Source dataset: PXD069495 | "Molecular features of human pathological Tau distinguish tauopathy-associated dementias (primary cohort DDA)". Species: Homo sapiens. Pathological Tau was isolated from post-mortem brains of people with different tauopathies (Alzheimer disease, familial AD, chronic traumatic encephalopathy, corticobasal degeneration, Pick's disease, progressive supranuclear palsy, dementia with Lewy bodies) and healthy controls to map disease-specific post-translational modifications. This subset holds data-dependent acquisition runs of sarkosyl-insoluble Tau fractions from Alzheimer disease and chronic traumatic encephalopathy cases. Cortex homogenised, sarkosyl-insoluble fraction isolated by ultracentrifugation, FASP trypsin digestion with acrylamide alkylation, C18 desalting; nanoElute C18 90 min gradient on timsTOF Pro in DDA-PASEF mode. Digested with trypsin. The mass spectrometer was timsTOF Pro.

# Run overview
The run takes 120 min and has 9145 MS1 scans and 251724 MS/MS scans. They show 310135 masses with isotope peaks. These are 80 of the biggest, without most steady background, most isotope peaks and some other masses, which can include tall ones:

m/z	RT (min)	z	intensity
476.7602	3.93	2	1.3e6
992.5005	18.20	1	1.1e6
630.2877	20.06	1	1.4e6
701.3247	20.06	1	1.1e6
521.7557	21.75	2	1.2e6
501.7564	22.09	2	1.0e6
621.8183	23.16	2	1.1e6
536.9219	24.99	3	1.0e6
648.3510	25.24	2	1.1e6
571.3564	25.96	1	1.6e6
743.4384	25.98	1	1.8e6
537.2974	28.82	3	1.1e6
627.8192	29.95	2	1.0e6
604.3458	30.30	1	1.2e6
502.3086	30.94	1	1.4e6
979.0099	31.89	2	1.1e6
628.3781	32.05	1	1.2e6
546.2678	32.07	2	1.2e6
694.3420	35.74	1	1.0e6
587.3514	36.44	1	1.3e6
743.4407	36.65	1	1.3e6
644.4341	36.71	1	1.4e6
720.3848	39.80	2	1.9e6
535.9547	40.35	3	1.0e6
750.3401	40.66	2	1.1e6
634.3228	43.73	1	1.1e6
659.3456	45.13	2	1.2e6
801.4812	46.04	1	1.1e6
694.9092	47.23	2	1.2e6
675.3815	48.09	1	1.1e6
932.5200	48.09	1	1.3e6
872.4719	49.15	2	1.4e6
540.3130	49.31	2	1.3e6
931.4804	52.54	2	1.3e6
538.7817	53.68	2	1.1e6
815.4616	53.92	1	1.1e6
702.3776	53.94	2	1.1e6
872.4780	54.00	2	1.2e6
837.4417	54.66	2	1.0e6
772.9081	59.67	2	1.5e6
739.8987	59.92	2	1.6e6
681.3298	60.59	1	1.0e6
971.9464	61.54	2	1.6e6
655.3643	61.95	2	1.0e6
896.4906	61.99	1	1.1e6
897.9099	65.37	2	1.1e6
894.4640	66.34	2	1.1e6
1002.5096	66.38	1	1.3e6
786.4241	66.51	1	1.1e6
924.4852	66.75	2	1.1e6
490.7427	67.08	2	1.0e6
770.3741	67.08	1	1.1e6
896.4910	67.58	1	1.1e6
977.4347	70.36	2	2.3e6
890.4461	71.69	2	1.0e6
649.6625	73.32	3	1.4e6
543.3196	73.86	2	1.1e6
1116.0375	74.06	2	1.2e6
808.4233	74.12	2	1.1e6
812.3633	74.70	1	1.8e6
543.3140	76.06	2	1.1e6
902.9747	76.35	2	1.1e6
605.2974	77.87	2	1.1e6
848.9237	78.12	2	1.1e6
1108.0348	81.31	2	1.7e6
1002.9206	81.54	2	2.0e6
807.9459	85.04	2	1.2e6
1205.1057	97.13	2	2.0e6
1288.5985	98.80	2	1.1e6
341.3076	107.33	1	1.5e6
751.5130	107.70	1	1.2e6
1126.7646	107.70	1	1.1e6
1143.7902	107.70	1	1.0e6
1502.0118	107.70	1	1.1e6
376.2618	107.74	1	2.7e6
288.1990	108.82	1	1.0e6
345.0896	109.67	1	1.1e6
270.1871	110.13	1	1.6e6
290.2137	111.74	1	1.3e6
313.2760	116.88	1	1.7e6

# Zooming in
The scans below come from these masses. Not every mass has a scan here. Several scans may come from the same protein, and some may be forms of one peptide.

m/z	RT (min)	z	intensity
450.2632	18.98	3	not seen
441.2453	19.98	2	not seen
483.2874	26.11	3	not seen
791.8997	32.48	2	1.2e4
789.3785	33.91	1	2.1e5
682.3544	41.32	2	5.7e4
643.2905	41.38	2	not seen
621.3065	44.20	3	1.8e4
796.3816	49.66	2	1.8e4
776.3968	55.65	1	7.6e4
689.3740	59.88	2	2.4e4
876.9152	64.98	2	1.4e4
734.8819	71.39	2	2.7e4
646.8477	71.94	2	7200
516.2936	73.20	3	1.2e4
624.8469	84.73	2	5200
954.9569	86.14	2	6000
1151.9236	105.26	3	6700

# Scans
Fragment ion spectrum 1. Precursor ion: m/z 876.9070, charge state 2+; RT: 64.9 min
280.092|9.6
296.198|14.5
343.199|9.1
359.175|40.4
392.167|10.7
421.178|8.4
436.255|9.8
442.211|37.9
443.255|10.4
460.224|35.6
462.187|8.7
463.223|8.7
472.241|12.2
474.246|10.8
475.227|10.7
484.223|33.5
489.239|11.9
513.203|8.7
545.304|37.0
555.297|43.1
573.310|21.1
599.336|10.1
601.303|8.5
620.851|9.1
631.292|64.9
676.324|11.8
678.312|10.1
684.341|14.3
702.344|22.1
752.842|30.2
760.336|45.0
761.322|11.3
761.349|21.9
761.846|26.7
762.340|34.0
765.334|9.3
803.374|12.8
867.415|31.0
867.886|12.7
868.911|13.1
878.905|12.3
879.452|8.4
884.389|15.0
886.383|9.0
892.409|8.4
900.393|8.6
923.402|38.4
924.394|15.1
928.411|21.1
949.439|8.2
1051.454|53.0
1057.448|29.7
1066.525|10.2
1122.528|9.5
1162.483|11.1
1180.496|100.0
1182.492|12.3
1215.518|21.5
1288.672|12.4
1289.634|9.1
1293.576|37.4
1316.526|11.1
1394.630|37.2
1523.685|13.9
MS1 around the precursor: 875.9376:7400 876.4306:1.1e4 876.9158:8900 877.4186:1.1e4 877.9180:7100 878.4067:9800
Identified fragments:
484.223 y3 +C(+71.04)YK
631.292 y4 +F
760.336 y5 +E
923.402 y6 +Y
1051.454 y7 +Q
1180.496 y8 +E
1293.576 y9 +L
1394.630 y10 +T
761.846 y11^2+ +Q
359.175 b3 +MVQ
460.224 b4 +T
573.310 b5 +L
702.344 b6 +E
1122.528 b9 +QYE
1162.483 y8-H2O
752.842 y11-H2O^2+
442.211 b4-H2O
555.297 b5-H2O
684.341 b6-H2O
867.886 p-H2O^2+
343.199 int. QTL
472.241 int. QTLE
First choice: MVQTLEQYEFC(+71.04)YK
Confidence: 99%
Source protein: Receptor-type tyrosine-protein phosphatase alpha (PTPRA, P18433) (or a close relative)

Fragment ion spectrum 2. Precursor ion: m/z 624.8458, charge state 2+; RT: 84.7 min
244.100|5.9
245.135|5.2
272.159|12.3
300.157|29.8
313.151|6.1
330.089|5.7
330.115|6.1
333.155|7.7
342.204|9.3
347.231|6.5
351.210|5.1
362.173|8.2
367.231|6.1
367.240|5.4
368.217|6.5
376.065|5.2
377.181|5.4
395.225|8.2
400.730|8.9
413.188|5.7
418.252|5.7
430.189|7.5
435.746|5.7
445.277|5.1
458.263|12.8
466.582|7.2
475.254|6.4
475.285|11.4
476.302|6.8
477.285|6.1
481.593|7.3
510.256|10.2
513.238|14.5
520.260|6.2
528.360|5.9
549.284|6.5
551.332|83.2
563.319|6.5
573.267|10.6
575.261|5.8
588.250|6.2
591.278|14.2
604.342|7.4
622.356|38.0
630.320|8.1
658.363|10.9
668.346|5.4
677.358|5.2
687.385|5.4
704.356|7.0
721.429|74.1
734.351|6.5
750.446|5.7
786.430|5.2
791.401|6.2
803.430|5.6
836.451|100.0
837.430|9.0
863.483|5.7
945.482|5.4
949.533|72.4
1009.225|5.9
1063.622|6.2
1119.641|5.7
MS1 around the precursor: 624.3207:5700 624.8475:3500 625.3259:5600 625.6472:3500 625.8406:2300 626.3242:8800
Identified fragments:
347.231 y3 +TVK
475.285 y4 +Q
622.356 y5 +F
721.429 y6 +V
836.451 y7 +D
949.533 y8 +L
1119.641 y10 +GI
300.157 b3 +EGI
458.263 y4-NH3
604.342 y5-H2O
395.225 b4-H2O
510.256 b5-H2O
272.159 a3
342.204 int. ILD
362.173 int. DVF
377.181 int. FQT
475.254 int. LDVF
First choice: EGILDVFQTVK
Confidence: 99%
Source protein: Receptor-type tyrosine-protein phosphatase alpha (PTPRA, P18433)

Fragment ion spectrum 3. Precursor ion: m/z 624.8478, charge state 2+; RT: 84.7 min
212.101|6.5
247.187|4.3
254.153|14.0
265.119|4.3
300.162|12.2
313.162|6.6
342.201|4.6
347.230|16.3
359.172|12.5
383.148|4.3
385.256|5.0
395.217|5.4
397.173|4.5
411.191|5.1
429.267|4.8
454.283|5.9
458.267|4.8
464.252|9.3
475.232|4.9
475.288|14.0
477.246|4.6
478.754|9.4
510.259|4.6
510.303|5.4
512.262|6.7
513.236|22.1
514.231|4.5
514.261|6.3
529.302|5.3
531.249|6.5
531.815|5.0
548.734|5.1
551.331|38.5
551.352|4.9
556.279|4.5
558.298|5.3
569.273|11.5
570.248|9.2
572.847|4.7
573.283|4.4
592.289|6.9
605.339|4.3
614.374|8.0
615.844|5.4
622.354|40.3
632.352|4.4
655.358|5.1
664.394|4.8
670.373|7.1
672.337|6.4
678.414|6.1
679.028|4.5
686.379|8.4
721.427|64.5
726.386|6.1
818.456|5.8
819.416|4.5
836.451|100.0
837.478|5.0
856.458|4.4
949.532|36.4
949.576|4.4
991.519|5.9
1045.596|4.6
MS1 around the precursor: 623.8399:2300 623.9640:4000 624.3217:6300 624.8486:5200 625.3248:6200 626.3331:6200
The same precursor as scan 2 and at about the same time. The peaks in common include that scan's y3, y4, y5, y6, y7 and y8.
Identified fragments:
347.230 y3 +TVK
475.288 y4 +Q
622.354 y5 +F
721.427 y6 +V
836.451 y7 +D
949.532 y8 +L
531.815 y9^2+ +I
458.267 y4-NH3
605.339 y5-NH3
818.456 y7-H2O
819.416 y7-NH3
1045.596 y9-NH3
510.259 b5-H2O
615.844 p-H2O^2+
342.201 int. ILD
First choice: EGILDVFQTVK
Confidence: 99%
Source protein: Receptor-type tyrosine-protein phosphatase alpha (PTPRA, P18433)

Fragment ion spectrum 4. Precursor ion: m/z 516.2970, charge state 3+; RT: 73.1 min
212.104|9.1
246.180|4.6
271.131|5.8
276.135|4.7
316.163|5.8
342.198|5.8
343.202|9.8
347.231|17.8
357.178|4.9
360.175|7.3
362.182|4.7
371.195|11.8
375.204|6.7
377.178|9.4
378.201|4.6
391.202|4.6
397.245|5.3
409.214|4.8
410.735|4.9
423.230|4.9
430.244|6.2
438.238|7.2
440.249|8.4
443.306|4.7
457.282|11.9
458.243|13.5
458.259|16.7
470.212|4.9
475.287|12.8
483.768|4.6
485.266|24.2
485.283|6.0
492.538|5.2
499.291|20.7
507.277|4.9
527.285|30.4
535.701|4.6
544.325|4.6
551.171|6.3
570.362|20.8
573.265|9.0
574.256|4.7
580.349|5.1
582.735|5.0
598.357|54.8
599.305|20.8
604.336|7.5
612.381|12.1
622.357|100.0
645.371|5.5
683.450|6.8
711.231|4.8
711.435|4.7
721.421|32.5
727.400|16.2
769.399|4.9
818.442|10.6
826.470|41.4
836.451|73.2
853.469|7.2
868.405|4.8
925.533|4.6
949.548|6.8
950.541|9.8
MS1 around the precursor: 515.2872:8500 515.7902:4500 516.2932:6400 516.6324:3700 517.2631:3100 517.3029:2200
Relative to scan 3, this peptide measures about 298.19 Da heavier. Recurring here: that scan's y3, y4, y5, y6, y7 and y8.
Identified fragments:
246.180 y2 +VK
347.231 y3 +T
475.287 y4 +Q
622.357 y5 +F
721.421 y6 +V
836.451 y7 +D
949.548 y8 +L
485.266 b5
598.357 b6 +I
711.435 b7 +L
826.470 b8 +D
925.533 b9 +V
457.282 y4-H2O
458.259 y4-NH3
604.336 y5-H2O
818.442 y7-H2O
580.349 b6-H2O
570.362 a6
276.135 int. FQ
371.195 int. AEGI
375.204 int. VFQ
First choice: VKAEGILDVFQTVK
Confidence: 99%
Source protein: Receptor-type tyrosine-protein phosphatase alpha (PTPRA, P18433)

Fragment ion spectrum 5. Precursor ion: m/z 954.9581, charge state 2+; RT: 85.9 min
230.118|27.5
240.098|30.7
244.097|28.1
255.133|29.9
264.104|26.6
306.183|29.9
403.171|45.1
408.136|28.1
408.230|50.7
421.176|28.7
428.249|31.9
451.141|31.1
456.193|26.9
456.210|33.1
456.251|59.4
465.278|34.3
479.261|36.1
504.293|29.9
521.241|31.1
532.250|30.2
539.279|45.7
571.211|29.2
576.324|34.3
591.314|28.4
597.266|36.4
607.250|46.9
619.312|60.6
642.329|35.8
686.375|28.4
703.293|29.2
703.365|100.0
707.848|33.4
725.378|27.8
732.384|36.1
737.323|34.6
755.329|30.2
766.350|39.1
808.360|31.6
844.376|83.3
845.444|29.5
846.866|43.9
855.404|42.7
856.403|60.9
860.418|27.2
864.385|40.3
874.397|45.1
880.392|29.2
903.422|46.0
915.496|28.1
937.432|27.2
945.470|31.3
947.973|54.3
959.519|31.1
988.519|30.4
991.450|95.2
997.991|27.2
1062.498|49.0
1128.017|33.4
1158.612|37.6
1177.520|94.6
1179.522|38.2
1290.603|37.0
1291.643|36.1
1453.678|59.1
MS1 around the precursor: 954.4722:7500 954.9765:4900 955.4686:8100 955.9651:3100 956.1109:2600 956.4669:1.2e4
Identified fragments:
408.230 y3 +NFK
479.261 y4 +A
642.329 y5 +Y
844.376 y7 +SD
991.450 y8 +F
1062.498 y9 +A
1177.520 y10 +D
1290.603 y11 +I
1453.678 y12 +Y
456.251 b4
619.312 b5 +Y
732.384 b6 +I
846.866 y14-H2O^2+
428.249 a4
591.314 a5
421.176 int. QEY
First choice: VVQEYIDAFSDYANFK
Confidence: 99%
Source protein: Receptor-type tyrosine-protein phosphatase alpha (PTPRA, P18433)

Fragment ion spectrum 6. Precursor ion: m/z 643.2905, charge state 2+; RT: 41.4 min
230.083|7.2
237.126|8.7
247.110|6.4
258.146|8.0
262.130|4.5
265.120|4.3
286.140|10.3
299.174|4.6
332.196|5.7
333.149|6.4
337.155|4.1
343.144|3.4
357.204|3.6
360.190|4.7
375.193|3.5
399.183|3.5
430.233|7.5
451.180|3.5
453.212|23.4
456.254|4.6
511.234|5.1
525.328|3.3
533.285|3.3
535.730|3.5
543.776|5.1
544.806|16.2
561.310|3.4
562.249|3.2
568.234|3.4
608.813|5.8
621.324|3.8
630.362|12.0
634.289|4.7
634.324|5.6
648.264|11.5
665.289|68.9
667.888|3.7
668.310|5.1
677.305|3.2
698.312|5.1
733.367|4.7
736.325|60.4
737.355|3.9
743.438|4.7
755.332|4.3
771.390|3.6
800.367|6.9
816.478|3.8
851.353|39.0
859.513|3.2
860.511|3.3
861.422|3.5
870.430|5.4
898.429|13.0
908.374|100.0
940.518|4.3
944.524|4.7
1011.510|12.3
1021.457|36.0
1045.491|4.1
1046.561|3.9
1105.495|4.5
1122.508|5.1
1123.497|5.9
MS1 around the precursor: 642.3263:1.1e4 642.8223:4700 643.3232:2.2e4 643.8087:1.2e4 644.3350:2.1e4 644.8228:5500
Identified fragments:
453.212 y3 +YDR
568.234 y4 +D
665.289 y5 +P
333.149 y5^2+
736.325 y6 +A
851.353 y7 +D
908.374 y8 +G
1021.457 y9 +L
511.234 y9^2+
1122.508 y10 +T
265.120 b2 +YT
648.264 y5-NH3
247.110 b2-H2O
360.190 b3-H2O
237.126 a2
634.289 p-H2O^2+
286.140 int. LGD
First choice: YTLGDAPDYDR
Confidence: 99%
Source protein: Glutathione S-transferase Mu 5 (GSTM5, P46439)

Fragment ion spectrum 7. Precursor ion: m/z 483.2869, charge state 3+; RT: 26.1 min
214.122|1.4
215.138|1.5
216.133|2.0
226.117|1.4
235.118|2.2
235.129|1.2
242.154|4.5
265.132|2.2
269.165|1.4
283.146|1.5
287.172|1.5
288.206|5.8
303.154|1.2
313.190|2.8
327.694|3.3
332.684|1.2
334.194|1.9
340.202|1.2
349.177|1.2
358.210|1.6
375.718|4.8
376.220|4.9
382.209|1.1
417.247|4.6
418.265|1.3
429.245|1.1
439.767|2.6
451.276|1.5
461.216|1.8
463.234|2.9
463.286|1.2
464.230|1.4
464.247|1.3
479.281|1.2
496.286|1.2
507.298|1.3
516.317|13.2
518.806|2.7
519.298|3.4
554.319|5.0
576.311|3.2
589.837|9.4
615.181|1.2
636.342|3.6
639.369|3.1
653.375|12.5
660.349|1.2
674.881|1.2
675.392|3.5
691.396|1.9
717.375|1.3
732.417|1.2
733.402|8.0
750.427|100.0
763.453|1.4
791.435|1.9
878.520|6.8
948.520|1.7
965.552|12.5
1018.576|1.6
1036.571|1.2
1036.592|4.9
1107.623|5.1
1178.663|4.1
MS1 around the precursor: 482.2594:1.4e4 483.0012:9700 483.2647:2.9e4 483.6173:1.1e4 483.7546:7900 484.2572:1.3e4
Identified fragments:
288.206 y2 +IR
417.247 y3 +E
516.317 y4 +V
653.375 y5 +H
750.427 y6 +P
375.718 y6^2+
878.520 y7 +K
439.767 y7^2+
965.552 y8 +S
1036.592 y9 +A
518.806 y9^2+
1107.623 y10 +A
554.319 y10^2+
1178.663 y11 +A
589.837 y11^2+
639.369 y12^2+ +V
674.881 y13^2+ +A
636.342 y5-NH3
732.417 y6-H2O
733.402 y6-NH3
948.520 y8-NH3
1018.576 y9-H2O
507.298 b11-H2O^2+
216.133 int. SK
235.118 int. PH
287.172 int. ASK
313.190 int. SKP
358.210 int. AASK
463.234 int. PHVE
576.311 int. PHVEI
First choice: VAVAAASKPHVEIR
Confidence: 99%
Source protein: Cellular retinoic acid-binding protein 1 (CRABP1, P29762)

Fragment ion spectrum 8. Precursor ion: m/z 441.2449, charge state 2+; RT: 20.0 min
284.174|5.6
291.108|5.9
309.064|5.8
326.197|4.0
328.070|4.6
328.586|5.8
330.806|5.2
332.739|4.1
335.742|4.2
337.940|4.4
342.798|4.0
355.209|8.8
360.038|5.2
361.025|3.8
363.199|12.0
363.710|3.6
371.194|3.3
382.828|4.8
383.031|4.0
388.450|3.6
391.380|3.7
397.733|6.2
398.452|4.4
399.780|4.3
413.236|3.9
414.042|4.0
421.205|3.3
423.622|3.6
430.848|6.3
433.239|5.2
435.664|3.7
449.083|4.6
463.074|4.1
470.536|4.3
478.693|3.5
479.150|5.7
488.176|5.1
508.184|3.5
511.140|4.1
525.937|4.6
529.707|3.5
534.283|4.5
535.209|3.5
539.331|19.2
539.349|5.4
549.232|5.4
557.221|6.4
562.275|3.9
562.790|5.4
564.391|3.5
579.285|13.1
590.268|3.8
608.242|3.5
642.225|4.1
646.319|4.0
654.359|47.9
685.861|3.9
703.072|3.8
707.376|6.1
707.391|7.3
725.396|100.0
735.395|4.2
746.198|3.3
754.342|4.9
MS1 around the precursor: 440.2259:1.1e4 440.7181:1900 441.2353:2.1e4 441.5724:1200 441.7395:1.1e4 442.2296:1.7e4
Identified fragments: none
First choice: unknown

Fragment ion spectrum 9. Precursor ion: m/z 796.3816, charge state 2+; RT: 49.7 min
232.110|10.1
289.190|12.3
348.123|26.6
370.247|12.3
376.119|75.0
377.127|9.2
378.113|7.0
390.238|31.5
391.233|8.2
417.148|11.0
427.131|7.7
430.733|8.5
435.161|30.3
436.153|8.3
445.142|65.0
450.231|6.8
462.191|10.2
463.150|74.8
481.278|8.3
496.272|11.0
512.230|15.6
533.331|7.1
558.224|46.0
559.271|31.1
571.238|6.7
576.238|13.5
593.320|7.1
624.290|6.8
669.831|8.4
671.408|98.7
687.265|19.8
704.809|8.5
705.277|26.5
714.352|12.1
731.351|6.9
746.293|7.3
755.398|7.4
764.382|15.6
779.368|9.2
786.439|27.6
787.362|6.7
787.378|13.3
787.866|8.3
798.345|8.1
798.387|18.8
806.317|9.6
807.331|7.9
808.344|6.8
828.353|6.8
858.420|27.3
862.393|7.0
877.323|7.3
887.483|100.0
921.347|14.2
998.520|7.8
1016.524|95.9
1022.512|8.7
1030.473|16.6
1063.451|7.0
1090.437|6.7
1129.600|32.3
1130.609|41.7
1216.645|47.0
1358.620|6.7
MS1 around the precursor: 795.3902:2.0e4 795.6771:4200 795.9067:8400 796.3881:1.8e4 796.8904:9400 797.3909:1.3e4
Identified fragments: none
First choice: no peptide assigned

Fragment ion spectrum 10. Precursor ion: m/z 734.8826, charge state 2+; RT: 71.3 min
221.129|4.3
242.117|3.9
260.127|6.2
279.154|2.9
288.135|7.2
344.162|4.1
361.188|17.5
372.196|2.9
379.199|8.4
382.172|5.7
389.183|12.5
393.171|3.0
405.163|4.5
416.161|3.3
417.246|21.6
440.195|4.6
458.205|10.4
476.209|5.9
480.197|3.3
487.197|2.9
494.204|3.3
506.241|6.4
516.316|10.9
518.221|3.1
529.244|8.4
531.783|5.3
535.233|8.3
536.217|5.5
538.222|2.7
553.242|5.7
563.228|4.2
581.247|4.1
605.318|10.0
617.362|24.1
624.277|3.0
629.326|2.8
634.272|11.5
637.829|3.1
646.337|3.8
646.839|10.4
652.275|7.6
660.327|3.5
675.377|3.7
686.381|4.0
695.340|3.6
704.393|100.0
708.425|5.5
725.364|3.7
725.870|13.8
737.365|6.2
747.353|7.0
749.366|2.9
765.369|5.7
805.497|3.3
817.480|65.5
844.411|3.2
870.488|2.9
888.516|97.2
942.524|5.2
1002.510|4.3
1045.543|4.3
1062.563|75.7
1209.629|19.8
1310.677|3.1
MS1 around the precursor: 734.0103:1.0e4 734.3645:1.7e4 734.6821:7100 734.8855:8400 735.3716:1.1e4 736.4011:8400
Identified fragments:
417.246 y3 +LER
516.316 y4 +V
617.362 y5 +T
704.393 y6 +S
817.480 y7 +L
888.516 y8 +A
1062.563 y9 +C(+71.04)
531.783 y9^2+
1209.629 y10 +F
605.318 y10^2+
1310.677 y11 +T
260.127 b3 +TGT
581.247 b5 +FC(+71.04)
652.275 b6 +A
765.369 b7 +L
686.381 y6-H2O
1045.543 y9-NH3
646.839 y11-H2O^2+
242.117 b3-H2O
389.183 b4-H2O
563.228 b5-H2O
634.272 b6-H2O
747.353 b7-H2O
553.242 a5
737.365 a7
725.870 p-H2O^2+
494.204 int. TFC(+71.04)A
506.241 int. FC(+71.04)AL
First choice: TGTFC(+71.04)ALSTVLER
Confidence: 99%
Source protein: Receptor-type tyrosine-protein phosphatase alpha (PTPRA, P18433)

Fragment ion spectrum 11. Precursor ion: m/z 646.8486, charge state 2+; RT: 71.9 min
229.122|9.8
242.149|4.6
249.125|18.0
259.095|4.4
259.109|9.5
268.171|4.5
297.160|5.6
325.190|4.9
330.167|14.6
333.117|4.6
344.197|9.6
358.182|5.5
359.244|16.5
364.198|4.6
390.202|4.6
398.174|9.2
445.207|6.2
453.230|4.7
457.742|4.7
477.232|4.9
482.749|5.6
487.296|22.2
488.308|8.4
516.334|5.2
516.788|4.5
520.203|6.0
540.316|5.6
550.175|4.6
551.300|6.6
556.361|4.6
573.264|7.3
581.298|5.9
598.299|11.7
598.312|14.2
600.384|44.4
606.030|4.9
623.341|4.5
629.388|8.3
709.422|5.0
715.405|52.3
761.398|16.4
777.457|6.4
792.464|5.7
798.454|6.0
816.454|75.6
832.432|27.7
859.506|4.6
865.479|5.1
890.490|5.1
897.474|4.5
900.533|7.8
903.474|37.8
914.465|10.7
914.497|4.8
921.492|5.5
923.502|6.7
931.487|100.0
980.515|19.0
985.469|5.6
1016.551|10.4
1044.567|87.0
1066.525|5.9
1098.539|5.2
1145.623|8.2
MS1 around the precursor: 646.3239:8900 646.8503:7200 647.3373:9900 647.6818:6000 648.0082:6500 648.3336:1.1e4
Identified fragments:
359.244 y3 +ALR
487.296 y4 +Q
600.384 y5 +L
715.405 y6 +D
816.454 y7 +T
931.487 y8 +D
1044.567 y9 +L
1145.623 y10 +T
249.125 b2 +FT
477.232 b4 +LD
798.454 y7-H2O
914.465 y8-NH3
344.197 b3-H2O
242.149 int. LQ
330.167 int. TLD
First choice: FTLDTDLQALR
Confidence: 99%
Source protein: Inactive phospholipase C-like protein 1 (PLCL1, Q15111)

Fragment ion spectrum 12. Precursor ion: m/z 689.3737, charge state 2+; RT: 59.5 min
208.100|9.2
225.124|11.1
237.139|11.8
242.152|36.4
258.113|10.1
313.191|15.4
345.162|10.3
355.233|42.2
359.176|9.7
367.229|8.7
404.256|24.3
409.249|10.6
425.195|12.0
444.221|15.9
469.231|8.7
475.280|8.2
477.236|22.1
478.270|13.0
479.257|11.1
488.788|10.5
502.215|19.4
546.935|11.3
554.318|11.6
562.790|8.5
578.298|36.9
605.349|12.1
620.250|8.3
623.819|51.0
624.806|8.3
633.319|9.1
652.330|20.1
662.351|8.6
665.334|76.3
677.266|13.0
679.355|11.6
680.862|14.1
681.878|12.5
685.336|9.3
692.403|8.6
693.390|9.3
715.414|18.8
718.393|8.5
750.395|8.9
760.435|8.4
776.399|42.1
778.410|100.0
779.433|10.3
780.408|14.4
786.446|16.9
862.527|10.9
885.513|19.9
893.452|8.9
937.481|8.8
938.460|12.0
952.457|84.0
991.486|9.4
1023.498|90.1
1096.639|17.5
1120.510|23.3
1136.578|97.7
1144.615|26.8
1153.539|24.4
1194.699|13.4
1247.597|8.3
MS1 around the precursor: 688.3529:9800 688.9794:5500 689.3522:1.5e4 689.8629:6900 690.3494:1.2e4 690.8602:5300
Identified fragments:
404.256 y4
578.298 y5 +C(+71.04)
665.334 y6 +S
778.410 y7 +L
952.457 y8 +C(+71.04)
1023.498 y9 +A
1136.578 y10 +L
242.152 b2 +IQ
355.233 b3 +L
1247.597 y11-NH3
623.819 y11-H2O^2+
225.124 b2-NH3
409.249 b4-NH3
680.862 p-NH3^2+
345.162 int. C(+71.04)GL
359.176 int. LAC(+71.04)
First choice: IQLAC(+71.04)LSC(+71.04)GLSK
Confidence: 99%
Source protein: Inactive phospholipase C-like protein 1 (PLCL1, Q15111)

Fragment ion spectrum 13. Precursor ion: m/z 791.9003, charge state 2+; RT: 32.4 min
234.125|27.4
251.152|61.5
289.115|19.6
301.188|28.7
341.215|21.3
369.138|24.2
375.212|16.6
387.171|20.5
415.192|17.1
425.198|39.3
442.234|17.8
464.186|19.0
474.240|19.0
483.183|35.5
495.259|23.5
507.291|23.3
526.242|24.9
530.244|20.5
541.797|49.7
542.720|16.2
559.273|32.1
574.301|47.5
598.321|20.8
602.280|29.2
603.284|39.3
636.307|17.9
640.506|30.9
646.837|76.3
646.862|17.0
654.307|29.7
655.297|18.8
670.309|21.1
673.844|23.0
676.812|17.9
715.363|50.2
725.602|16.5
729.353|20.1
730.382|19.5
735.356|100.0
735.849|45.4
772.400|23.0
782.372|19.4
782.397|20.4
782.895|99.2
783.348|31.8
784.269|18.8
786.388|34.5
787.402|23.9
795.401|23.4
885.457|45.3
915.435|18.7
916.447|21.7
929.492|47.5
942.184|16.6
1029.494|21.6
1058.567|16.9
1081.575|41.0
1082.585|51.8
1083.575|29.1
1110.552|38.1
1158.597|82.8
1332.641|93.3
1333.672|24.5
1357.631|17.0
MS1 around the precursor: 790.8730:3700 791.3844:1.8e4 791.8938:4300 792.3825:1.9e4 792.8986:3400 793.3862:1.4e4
Identified fragments:
301.188 y3 +GPK
602.280 y6 +EGD
715.363 y7 +L
929.492 y9 +TL
1158.597 y11 +TQ
1332.641 y12 +C(+71.04)
735.356 y13^2+ +H
251.152 b2 +IH
425.198 b3 +C(+71.04)
526.242 b4 +T
654.307 b5 +Q
1110.552 b9
670.309 b12^2+ +GDG
782.895 p-H2O^2+
First choice: IHC(+71.04)TQTLLEGDGPK
Confidence: 99%
Source protein: Cellular retinoic acid-binding protein 1 (CRABP1, P29762)

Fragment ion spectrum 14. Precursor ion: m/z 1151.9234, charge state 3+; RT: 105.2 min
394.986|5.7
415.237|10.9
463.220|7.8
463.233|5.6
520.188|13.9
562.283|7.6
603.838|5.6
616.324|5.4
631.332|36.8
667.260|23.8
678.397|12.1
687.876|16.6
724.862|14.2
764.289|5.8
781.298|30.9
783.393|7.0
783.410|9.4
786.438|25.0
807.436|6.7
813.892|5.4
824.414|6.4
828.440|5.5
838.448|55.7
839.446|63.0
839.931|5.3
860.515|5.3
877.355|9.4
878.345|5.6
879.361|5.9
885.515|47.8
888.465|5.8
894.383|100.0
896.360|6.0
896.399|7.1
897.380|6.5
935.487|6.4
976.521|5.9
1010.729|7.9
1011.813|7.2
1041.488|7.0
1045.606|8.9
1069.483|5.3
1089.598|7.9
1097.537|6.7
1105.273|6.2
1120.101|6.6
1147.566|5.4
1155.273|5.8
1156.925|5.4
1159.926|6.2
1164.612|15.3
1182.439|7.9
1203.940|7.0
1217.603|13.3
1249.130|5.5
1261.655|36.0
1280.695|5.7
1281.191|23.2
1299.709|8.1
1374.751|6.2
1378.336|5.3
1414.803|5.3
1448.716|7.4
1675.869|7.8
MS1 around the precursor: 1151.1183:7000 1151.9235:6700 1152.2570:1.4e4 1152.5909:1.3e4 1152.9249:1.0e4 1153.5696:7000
Identified fragments: none
First choice: unknown

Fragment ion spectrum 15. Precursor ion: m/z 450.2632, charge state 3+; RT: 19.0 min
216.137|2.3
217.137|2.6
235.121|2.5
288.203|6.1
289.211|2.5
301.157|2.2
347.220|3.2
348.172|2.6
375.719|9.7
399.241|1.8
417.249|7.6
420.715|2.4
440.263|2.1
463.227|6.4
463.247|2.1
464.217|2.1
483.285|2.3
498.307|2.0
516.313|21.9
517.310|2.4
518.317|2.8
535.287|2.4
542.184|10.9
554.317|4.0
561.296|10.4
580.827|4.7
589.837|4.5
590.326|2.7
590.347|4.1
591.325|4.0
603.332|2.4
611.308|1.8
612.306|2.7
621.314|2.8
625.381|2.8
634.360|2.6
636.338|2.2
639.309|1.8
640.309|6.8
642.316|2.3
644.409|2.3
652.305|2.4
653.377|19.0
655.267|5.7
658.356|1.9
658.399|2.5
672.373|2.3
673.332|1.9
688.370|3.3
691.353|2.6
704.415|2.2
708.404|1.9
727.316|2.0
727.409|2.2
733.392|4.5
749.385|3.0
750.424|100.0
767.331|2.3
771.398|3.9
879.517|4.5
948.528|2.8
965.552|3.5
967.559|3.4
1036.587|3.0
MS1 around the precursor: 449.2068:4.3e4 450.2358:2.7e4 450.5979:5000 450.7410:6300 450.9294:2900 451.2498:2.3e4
Against scan 7, this peptide measures about 99.07 Da lighter. Recurring here: scan 7's y4, y5, y6, y6^2+, y8, y9, y10^2+ and y11^2+.
Identified fragments:
288.203 y2 +IR
417.249 y3 +E
516.313 y4 +V
653.377 y5 +H
750.424 y6 +P
375.719 y6^2+
965.552 y8 +SK
483.285 y8^2+
1036.587 y9 +A
554.317 y10^2+ +A
589.837 y11^2+ +A
498.307 y4-H2O
636.338 y5-NH3
733.392 y6-NH3
948.528 y8-NH3
580.827 y11-H2O^2+
235.121 int. PH
463.227 int. PHVE
First choice: AVAAASKPHVEIR
Confidence: 99%
Source protein: Cellular retinoic acid-binding protein 1 (CRABP1, P29762)

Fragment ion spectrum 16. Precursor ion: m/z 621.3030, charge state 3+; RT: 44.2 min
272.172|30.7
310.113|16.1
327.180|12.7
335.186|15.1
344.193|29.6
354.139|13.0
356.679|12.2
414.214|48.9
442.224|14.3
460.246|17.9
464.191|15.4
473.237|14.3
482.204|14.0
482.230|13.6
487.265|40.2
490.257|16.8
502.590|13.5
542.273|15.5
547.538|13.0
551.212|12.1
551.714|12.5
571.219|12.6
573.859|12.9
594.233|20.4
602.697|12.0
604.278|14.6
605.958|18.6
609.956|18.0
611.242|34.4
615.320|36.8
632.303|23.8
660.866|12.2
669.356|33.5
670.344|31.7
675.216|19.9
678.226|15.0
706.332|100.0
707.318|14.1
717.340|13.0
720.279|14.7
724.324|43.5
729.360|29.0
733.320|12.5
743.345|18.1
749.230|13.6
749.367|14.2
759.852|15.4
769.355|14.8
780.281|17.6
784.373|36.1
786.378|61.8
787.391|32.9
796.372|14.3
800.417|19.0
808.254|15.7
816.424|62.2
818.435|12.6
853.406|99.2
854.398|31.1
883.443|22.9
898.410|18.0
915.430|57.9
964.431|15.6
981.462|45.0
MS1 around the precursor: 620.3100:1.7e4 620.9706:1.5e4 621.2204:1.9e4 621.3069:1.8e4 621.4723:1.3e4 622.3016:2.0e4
Identified fragments:
272.172 y2 +PR
487.265 y4 +NT
615.320 y5 +Q
729.360 y6 +N
786.378 y7 +G
915.430 y8 +E
759.852 y13^2+
344.193 b3 +SKQ
669.356 b6 +PLD
816.424 b7 +F
769.355 y7-NH3
898.410 y8-NH3
473.237 int. PLDF
604.278 int. PLDFM
733.320 int. PLDFME
First choice: SKQPLDFMEGNQNTPR
Confidence: 99%
Source protein: Inactive phospholipase C-like protein 1 (PLCL1, Q15111)
Probably co-isolated: YHLQQNVQFSEDTVR, 3+, precursor 621.97. Ions: b3 414.214, b4 542.273, y6 706.332, b6 784.373, y7 853.406, b7 883.443, y8 981.462

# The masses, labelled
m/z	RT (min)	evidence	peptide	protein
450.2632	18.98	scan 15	AVAAASKPHVEIR	CRABP1
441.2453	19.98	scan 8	no label	-
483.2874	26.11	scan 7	VAVAAASKPHVEIR	CRABP1
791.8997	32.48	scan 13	IHC(+71.04)TQTLLEGDGPK	CRABP1
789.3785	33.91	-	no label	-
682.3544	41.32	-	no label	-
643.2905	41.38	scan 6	YTLGDAPDYDR	GSTM5
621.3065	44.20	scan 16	SKQPLDFMEGNQNTPR	PLCL1
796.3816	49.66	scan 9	no label	-
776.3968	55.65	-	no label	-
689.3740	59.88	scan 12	IQLAC(+71.04)LSC(+71.04)GLSK	PLCL1
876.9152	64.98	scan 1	MVQTLEQYEFC(+71.04)YK	PTPRA (or a close relative)
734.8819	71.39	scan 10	TGTFC(+71.04)ALSTVLER	PTPRA
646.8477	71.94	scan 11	FTLDTDLQALR	PLCL1
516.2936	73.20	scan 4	VKAEGILDVFQTVK	PTPRA
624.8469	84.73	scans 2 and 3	EGILDVFQTVK	PTPRA
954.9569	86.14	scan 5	VVQEYIDAFSDYANFK	PTPRA
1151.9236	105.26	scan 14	no label	-

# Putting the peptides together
- Scans 1, 2, 3, 4, 5 and 10: 5 peptides of Receptor-type tyrosine-protein phosphatase alpha (PTPRA, P18433). These scans cover residues 739-765 and 774-802 of its 802 residues. 1 of the peptides could also come from a close relative.
- Scans 7, 13 and 15: 3 peptides of Cellular retinoic acid-binding protein 1 (CRABP1, P29762). These scans cover residues 32-45 and 94-107 of its 137 residues.
- Scans 11, 12 and 16: 3 peptides of Inactive phospholipase C-like protein 1 (PLCL1, Q15111). These scans cover residues 135-145, 225-240 and 1055-1066 of its 1095 residues.